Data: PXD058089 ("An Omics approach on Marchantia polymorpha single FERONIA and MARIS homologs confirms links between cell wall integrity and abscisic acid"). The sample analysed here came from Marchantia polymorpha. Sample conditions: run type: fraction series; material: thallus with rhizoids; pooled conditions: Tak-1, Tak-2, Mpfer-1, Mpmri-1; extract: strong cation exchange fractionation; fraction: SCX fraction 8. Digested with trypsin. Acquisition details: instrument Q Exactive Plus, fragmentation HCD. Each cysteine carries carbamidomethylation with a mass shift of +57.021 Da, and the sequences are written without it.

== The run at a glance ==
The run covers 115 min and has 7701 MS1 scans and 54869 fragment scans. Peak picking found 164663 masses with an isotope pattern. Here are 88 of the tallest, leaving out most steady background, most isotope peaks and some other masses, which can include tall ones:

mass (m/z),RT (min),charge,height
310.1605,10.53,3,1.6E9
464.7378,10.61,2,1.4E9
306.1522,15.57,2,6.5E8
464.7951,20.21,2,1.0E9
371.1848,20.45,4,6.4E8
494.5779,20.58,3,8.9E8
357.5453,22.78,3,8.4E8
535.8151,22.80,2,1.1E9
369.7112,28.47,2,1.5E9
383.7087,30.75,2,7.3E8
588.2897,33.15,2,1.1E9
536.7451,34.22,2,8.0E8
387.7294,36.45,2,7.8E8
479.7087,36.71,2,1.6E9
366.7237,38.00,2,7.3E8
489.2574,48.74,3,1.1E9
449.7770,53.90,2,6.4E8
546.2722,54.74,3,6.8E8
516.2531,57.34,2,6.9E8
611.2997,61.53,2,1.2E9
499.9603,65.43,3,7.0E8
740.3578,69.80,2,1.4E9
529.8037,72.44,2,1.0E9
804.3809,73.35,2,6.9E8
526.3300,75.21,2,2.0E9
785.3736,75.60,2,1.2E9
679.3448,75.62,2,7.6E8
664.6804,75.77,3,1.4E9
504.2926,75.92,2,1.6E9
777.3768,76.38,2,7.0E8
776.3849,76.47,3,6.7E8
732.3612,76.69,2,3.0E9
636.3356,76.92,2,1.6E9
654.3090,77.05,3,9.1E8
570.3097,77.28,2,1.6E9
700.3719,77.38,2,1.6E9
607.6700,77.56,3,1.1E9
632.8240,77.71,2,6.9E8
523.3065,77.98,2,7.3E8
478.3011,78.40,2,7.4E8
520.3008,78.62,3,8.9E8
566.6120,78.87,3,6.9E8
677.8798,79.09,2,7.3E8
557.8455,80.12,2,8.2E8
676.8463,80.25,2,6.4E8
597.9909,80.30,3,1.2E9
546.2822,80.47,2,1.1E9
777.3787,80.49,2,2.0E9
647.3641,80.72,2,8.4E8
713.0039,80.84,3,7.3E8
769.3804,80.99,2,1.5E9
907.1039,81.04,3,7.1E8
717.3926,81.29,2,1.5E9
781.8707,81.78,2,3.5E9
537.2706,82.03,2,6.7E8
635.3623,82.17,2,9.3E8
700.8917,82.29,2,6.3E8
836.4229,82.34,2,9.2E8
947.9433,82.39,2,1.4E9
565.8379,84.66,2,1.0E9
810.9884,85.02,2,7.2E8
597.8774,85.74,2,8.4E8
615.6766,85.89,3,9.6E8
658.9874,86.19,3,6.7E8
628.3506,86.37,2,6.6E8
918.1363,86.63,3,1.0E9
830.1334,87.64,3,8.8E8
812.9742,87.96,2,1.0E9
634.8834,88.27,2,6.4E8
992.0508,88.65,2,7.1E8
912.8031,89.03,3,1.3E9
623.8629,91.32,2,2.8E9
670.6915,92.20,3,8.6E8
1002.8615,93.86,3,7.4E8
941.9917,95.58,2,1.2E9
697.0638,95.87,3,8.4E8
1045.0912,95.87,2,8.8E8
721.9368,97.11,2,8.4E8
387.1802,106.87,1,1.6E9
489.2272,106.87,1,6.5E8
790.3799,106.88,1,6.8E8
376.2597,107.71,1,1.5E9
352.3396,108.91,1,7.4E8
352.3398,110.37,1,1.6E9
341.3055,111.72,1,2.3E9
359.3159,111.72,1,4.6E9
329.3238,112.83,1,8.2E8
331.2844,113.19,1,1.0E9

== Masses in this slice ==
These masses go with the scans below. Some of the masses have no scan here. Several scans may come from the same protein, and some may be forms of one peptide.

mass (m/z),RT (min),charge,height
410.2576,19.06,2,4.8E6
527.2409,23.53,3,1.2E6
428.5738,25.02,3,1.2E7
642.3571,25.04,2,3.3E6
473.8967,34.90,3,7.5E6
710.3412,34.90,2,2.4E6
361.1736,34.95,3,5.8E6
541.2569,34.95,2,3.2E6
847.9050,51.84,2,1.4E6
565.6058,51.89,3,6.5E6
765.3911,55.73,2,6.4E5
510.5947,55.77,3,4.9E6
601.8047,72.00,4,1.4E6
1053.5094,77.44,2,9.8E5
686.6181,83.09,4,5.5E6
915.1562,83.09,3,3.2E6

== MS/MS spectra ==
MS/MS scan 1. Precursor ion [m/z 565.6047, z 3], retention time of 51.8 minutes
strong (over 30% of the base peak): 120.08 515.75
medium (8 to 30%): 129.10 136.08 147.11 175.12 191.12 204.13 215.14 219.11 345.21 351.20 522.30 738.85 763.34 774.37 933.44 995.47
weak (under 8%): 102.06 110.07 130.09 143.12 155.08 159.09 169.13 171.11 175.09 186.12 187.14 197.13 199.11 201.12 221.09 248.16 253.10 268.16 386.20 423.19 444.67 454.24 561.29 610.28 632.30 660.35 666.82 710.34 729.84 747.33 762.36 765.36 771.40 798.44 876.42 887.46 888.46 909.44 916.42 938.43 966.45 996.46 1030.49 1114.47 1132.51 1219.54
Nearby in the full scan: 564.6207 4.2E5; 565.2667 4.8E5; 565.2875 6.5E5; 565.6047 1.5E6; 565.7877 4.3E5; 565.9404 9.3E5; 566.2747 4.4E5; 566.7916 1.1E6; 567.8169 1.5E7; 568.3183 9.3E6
Top candidate: FAGSLSHGYDVSEPTK
Posterior probability: 99%
Fragment matches: imm E (102.06); imm H (110.07); imm F (120.08); y1-H2O (129.10); y1-NH3 (130.09); imm Y (136.08); y1 (147.11); internal PT-CO (171.11); a2 (191.12); internal PT (199.11); internal SL (201.12); b2 (219.11); internal GY (221.09); y2 (248.16); y3 (345.21); y5 (561.29); y11^2 (610.28); y6 (660.35); y12^2 (666.82); y13^2 (710.34); y14-H2O^2 (729.84); y14^2 (738.85); y15-H2O^2 (765.36); y15^2 (774.37); y8 (938.43); y9 (995.47); y10 (1132.51); y11 (1219.54)

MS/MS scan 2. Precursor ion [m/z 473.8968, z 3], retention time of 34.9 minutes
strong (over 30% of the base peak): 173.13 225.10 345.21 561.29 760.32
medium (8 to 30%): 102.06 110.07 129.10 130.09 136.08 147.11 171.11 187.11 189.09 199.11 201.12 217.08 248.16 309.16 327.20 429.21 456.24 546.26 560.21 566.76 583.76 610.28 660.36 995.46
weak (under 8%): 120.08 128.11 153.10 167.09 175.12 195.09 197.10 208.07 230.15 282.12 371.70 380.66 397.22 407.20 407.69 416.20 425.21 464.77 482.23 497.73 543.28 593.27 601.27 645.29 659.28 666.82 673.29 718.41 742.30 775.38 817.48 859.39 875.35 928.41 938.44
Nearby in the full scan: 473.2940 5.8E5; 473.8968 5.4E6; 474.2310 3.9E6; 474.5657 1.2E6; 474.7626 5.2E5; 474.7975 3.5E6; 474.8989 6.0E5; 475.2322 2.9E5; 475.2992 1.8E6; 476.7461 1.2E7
Against scan 1, the neutral mass is about 275.12 Da lighter. Shared peaks include that scan's y2, y3, y5, y6, y8, y9, y11^2 and y12^2.
Top candidate: SLSHGYDVSEPTK
Posterior probability: 99%
Fragment matches: imm E (102.06); imm H (110.07); y1-H2O (129.10); y1-NH3 (130.09); imm Y (136.08); y1 (147.11); internal HG-CO (167.09); internal PT-CO (171.11); a2 (173.13); internal VS (187.11); internal SE-CO (189.09); internal HG (195.09); internal SH-CO (197.10); internal PT (199.11); b2 (201.12); internal SE (217.08); internal SH (225.10); y2-H2O (230.15); y2 (248.16); internal SHG (282.12); y3-H2O (327.20); y3 (345.21); b7^2 (380.66); a4 (397.22); b4-H2O (407.20); b4 (425.21); y4-H2O (456.24); b5 (482.23); y5-H2O (543.28); y5 (561.29); y10^2 (566.76); y11-H2O^2 (601.27); y11^2 (610.28); b6 (645.29); y6 (660.36); y12^2 (666.82); b7 (760.32); y7 (775.38); b8 (859.39); b9-H2O (928.41); y8 (938.44); y9 (995.46)

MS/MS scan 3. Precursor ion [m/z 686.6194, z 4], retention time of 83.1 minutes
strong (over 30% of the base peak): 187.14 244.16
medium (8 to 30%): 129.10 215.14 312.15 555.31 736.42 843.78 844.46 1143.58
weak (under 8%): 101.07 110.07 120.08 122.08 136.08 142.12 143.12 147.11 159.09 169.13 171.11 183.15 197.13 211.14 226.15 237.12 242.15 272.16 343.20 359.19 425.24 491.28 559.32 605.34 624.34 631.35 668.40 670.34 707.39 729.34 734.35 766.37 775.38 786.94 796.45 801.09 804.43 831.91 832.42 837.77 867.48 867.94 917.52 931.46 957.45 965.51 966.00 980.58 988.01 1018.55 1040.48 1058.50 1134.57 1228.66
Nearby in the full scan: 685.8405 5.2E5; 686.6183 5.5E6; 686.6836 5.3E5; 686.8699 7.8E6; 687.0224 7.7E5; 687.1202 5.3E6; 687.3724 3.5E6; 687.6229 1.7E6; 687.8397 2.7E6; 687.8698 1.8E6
Top candidate: TIGALDDKEDLTPLGSHLAQLPVDPK
Posterior probability: 99%
Fragment matches: imm Q (101.07); imm H (110.07); y1-H2O (129.10); internal IG-CO (143.12); y1 (147.11); internal IG (171.11); internal PL-CO (183.15); a2 (187.14); b2-H2O (197.13); internal PL (211.14); b2 (215.14); y2-H2O (226.15); internal QL (242.15); y2 (244.16); b3 (272.16); internal PVD (312.15); b4 (343.20); y3 (359.19); internal LPVD (425.24); y14^3 (491.28); y5 (555.31); y10^2 (559.32); internal PLGSHL (605.34); y12^2 (631.35); y6 (668.40); y14^2 (736.42); y15^2 (786.94); y7 (796.45); y22^3 (801.09); y24^3 (843.78); y8 (867.48); y18^2 (965.51); y9 (980.58); b10-H2O (1040.48); b10 (1058.50)

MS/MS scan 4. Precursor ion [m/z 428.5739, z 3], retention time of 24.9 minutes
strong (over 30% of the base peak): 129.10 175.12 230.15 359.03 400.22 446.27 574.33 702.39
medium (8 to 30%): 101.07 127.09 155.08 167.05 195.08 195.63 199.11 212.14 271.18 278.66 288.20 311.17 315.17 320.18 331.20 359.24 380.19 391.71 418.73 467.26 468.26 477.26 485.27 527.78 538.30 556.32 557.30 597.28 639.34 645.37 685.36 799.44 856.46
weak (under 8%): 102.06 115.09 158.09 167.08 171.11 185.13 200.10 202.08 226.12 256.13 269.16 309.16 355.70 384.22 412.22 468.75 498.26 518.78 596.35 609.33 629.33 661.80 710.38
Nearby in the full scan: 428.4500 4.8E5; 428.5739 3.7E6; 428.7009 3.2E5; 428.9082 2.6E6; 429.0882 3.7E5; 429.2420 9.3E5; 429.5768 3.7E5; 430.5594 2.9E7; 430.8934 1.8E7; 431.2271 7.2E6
Top candidate: TKTPGPGAQSALR
Posterior probability: 99%
Fragment matches: imm Q (101.07); internal PG-CO (127.09); internal PG (155.08); y1-NH3 (158.09); internal TP-CO (171.11); y1 (175.12); internal AL (185.13); internal TP (199.11); internal AQ (200.10); b2-H2O (212.14); internal PGA (226.12); b2 (230.15); internal TPG (256.13); y2-NH3 (271.18); y5-H2O^2 (278.66); y2 (288.20); internal PGPG (309.16); b7-H2O^2 (311.17); b7^2 (320.18); b3 (331.20); b8^2 (355.70); y3 (359.24); internal PGPGA (380.19); internal KTPG (384.22); y8-NH3^2 (391.71); y8^2 (400.22); y4 (446.27); b5-H2O (467.26); y10-H2O^2 (468.26); y10-NH3^2 (468.75); y10^2 (477.26); b5 (485.27); y11-H2O^2 (518.78); y11^2 (527.78); y5-H2O (556.32); y5-NH3 (557.30); y5 (574.33); b7 (639.34); y6 (645.37); y7-NH3 (685.36); y7 (702.39); b8 (710.38); y8 (799.44); y9 (856.46)

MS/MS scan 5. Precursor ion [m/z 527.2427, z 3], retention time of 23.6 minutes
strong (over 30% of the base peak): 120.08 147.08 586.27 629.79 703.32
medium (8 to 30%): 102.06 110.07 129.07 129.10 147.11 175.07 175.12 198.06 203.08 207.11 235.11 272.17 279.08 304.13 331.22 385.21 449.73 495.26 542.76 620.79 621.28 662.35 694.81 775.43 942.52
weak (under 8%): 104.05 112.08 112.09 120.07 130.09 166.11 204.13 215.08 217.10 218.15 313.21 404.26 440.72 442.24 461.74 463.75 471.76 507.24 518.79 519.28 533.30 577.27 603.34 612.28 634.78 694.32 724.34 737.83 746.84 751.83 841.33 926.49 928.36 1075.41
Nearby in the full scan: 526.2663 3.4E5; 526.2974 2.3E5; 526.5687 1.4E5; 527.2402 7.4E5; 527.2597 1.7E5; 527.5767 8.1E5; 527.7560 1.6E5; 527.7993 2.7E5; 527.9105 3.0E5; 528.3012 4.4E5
Top candidate: SSFSSADEHSVDRR
Posterior probability: 99%
Fragment matches: imm E (102.06); imm H (110.07); imm R-NH3 (112.09); imm F (120.08); a2 (147.08); y2^2 (166.11); b2 (175.07); y1 (175.12); internal SF-CO (207.11); internal SF-H2O (217.10); internal SF (235.11); b3-H2O (304.13); y2-H2O (313.21); y2 (331.22); y6^2 (385.21); y7-H2O^2 (440.72); y7^2 (449.73); y8^2 (507.24); y9^2 (542.76); y10-H2O^2 (577.27); y10^2 (586.27); y11-H2O^2 (620.79); y11-NH3^2 (621.28); y11^2 (629.79); y12-H2O^2 (694.32); y12-NH3^2 (694.81); y12^2 (703.32); y13-H2O^2 (737.83); y13^2 (746.84)

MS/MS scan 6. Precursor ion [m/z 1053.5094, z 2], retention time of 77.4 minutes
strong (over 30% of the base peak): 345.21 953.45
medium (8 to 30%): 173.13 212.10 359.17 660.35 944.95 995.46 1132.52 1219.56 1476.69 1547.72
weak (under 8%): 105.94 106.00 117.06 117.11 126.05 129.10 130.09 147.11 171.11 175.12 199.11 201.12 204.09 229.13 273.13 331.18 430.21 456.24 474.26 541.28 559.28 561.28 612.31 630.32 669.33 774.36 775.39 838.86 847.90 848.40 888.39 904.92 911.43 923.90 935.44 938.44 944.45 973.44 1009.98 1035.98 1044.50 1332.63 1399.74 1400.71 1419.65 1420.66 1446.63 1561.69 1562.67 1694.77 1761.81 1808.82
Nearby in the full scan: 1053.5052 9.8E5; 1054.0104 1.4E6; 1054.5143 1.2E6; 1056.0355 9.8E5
Relative to scan 1, this peptide measures about 411.21 Da heavier. The peaks in common include that scan's y3, y5, y6, y8, y9, y10, y11 and y15^2. Shifted by that mass: that scan's b2 to 630.32 (b6 here).
Top candidate: SLPNFAGSLSHGYDVSEPTK
Posterior probability: 99%
Fragment matches: y1-H2O (129.10); y1-NH3 (130.09); y1 (147.11); internal PT-CO (171.11); a2 (173.13); internal PT (199.11); b2 (201.12); internal PN (212.10); y3 (345.21); internal PNF (359.17); internal PNFA (430.21); y4-H2O (456.24); y4 (474.26); b5-H2O (541.28); b5 (559.28); y5 (561.28); b6-H2O (612.31); b6 (630.32); y6 (660.35); b7-H2O (669.33); y15^2 (774.36); y7 (775.39); y16^2 (847.90); y16^2 M+1 (848.40); y17^2 (904.92); y8 (938.44); y18-H2O^2 (944.45); y18-NH3^2 (944.95); y18^2 (953.45); y9 (995.46); y19^2 (1009.98); p-H2O^2 (1044.50); y10 (1132.52); y11 (1219.56); y12 (1332.63); y13 (1419.65); y13 M+1 (1420.66); b14 (1446.63); y14 (1476.69); y15 (1547.72); y16 (1694.77); b17 (1761.81); y17 (1808.82)

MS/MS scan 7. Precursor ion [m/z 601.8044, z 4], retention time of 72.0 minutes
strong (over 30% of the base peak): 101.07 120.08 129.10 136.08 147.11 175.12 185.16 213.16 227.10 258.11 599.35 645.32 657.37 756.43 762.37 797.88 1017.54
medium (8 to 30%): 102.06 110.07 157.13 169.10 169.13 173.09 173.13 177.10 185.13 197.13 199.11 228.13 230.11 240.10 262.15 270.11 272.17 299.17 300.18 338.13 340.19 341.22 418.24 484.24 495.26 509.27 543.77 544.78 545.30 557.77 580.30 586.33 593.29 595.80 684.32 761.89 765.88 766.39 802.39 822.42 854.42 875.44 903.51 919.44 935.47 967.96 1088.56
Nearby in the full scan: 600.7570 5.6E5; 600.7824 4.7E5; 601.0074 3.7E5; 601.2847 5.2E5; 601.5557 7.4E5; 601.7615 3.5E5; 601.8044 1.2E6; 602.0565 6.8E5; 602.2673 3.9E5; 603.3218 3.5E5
Top candidate: LVQEPELAGVSHVM(ox)VDEIHER isolated at M+1
Posterior probability: 85%
Alternatives: other, probability 15%
Fragment matches: imm Q (101.07); imm E (102.06); imm H (110.07); y1 (175.12); a2 (185.16); b2 (213.16); internal AGV (228.13); internal PEL (340.19); b3 (341.22); y17^3 (645.32); y11^2 (684.32); y13^2 (762.37); y14-CH4SO^2 (765.88); y14-CH4SO^2 M+1 (766.39); y14^2 (797.88); y15-CH4SO^2 (822.42); y15^2 (854.42)

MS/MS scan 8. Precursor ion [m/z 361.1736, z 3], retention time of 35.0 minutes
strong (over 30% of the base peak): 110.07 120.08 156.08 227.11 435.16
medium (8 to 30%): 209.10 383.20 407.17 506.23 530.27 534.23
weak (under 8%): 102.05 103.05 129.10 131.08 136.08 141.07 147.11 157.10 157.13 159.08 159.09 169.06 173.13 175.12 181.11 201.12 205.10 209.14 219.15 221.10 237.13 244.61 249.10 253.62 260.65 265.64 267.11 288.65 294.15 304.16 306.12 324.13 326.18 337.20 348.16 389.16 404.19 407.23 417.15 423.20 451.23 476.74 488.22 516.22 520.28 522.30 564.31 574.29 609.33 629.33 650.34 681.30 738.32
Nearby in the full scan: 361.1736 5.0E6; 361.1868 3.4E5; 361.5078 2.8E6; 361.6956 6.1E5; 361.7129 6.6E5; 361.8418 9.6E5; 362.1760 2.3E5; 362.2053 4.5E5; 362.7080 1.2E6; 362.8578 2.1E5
Top candidate: EGEHVFGVAH
Posterior probability: 98%
Fragment matches: a1 (102.05); imm H (110.07); imm F (120.08); internal GV-CO (129.10); y1 (156.08); internal GV (157.10); a2 (159.08); b2-H2O (169.06); internal FG (205.10); y2-H2O (209.10); internal HV-CO (209.14); y2 (227.11); internal HV (237.13); internal EH-H2O (249.10); y5^2 (265.64); internal EH (267.11); internal VFG (304.16); internal GEH-H2O (306.12); internal GEH (324.13); y3 (326.18); y4 (383.20); internal GEHV (423.20); b4-H2O (435.16); y9^2 (476.74); y5 (530.27); b5-H2O (534.23); y6 (629.33); b6-H2O (681.30); b7-H2O (738.32)

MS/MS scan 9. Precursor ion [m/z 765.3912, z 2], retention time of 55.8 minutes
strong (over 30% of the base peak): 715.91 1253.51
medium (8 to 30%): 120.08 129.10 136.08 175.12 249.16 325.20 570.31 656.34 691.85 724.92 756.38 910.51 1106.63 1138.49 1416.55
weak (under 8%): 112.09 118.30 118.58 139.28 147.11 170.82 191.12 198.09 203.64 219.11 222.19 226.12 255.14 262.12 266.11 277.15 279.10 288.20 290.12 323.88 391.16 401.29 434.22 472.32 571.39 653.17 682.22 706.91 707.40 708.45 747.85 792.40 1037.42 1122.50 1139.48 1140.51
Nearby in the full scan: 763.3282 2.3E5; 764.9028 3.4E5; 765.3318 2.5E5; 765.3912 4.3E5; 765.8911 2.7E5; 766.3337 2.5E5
Top candidate: FAGDTQSDHVALLR
Posterior probability: 99%
Fragment matches: imm R-NH3 (112.09); imm F (120.08); y1 (175.12); a2 (191.12); b2 (219.11); y2 (288.20); b4 (391.16); y3 (401.29); y4 (472.32); y10^2 (570.31); y5 (571.39); y12^2 (656.34); y13^2 (691.85); y6 (708.45); p-H2O^2 (756.38); y8 (910.51)

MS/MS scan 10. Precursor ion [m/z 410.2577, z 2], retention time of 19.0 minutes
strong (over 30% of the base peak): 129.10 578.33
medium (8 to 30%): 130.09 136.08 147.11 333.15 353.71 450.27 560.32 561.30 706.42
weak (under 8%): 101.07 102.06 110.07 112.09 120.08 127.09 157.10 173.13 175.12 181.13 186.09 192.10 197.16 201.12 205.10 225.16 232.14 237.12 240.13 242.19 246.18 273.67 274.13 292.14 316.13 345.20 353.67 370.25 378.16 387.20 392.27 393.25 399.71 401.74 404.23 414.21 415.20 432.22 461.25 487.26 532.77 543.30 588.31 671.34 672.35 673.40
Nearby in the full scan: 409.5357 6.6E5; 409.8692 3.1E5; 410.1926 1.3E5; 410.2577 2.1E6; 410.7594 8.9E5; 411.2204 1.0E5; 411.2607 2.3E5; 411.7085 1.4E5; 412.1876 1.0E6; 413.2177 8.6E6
Top candidate: LKQGFVK
Posterior probability: 99%
Fragment matches: imm Q (101.07); imm F (120.08); y1-H2O (129.10); y1-NH3 (130.09); y1 (147.11); internal QG (186.09); internal GF (205.10); b2-NH3 (225.16); b2 (242.19); y2 (246.18); internal QGF (333.15); y6-NH3^2 (345.20); y6^2 (353.71); b3 (370.25); y3 (393.25); p-NH3^2 (401.74); internal QGFV (432.22); y4 (450.27); internal KQGF (461.25); y5-NH3 (561.30); y5 (578.33); b6 (673.40); y6 (706.42)

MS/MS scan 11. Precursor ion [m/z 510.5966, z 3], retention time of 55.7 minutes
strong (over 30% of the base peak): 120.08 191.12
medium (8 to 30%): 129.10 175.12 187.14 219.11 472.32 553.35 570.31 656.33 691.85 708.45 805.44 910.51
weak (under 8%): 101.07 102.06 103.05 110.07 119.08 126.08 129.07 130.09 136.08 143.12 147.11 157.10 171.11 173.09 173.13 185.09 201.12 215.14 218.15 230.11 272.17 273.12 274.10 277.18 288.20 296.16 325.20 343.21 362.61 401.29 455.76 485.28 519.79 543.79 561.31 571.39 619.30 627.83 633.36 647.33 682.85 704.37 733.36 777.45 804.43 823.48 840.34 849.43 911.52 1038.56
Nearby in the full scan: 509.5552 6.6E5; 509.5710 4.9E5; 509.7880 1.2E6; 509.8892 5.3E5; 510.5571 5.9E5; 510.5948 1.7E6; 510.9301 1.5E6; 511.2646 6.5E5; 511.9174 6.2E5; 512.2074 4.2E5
The same neutral mass as scan 9, at another charge and at about the same time. Shared peaks include that scan's y3, y4, y5, y6, y8, y10^2, y12^2 and y13^2.
Top candidate: FAGDTQSDHVALLR
Posterior probability: 99%
Fragment matches: imm Q (101.07); imm H (110.07); imm F (120.08); internal AG (129.07); internal VA-CO (143.12); internal VA (171.11); y1 (175.12); a2 (191.12); b2 (219.11); internal TQ (230.11); internal GDT (274.10); y2 (288.20); y3 (401.29); y8^2 (455.76); y4 (472.32); y9^2 (519.79); y10-H2O^2 (561.31); y10^2 (570.31); y5 (571.39); y11^2 (627.83); y12-H2O^2 (647.33); y12^2 (656.33); y13-H2O^2 (682.85); y13^2 (691.85); y6 (708.45); y7 (823.48); y8 (910.51); y9 (1038.56)

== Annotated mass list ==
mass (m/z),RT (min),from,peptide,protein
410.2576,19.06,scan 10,LKQGFVK,carbonic anhydrase (A0A176WG83)
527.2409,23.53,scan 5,SSFSSADEHSVDRR,carbonic anhydrase (A0A176WG83)
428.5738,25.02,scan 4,TKTPGPGAQSALR,40S ribosomal protein S14 (A0A176W3G3)
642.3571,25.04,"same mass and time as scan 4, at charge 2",TKTPGPGAQSALR,40S ribosomal protein S14 (A0A176W3G3)
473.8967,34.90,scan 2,SLSHGYDVSEPTK,carbonic anhydrase (A0A176WG83)
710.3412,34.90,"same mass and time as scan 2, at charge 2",SLSHGYDVSEPTK,carbonic anhydrase (A0A176WG83)
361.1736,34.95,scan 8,EGEHVFGVAH,40S ribosomal protein S14 (A0A176W3G3)
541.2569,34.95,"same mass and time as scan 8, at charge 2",EGEHVFGVAH,40S ribosomal protein S14 (A0A176W3G3)
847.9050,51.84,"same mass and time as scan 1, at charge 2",FAGSLSHGYDVSEPTK,carbonic anhydrase (A0A176WG83)
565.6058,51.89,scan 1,FAGSLSHGYDVSEPTK,carbonic anhydrase (A0A176WG83)
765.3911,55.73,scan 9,FAGDTQSDHVALLR,RNA helicase (A0A176VMW9)
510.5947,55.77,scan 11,FAGDTQSDHVALLR,RNA helicase (A0A176VMW9)
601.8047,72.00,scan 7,LVQEPELAGVSHVM(ox)VDEIHER isolated at M+1,RNA helicase (A0A176VMW9)
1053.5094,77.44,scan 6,SLPNFAGSLSHGYDVSEPTK,carbonic anhydrase (A0A176WG83)
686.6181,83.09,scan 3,TIGALDDKEDLTPLGSHLAQLPVDPK,RNA helicase (A0A176VMW9)
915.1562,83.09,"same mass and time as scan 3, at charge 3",TIGALDDKEDLTPLGSHLAQLPVDPK,RNA helicase (A0A176VMW9)

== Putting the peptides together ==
- Scans 1, 2, 5, 6 and 10: 5 peptides of carbonic anhydrase (AXG93_1865s1160, A0A176WG83). These scans cover residues 58-71, 112-131 and 149-155 of its 354 residues.
- Scans 3, 7, 9 and 11: 3 peptides of RNA helicase (AXG93_3491s1080, A0A176VMW9). These scans cover residues 509-529, 864-889 and 936-949 of its 1205 residues.
- Scans 4 and 8: 2 peptides of 40S ribosomal protein S14 (AXG93_3310s1150, A0A176W3G3). These scans cover residues 23-32 and 105-117 of its 151 residues.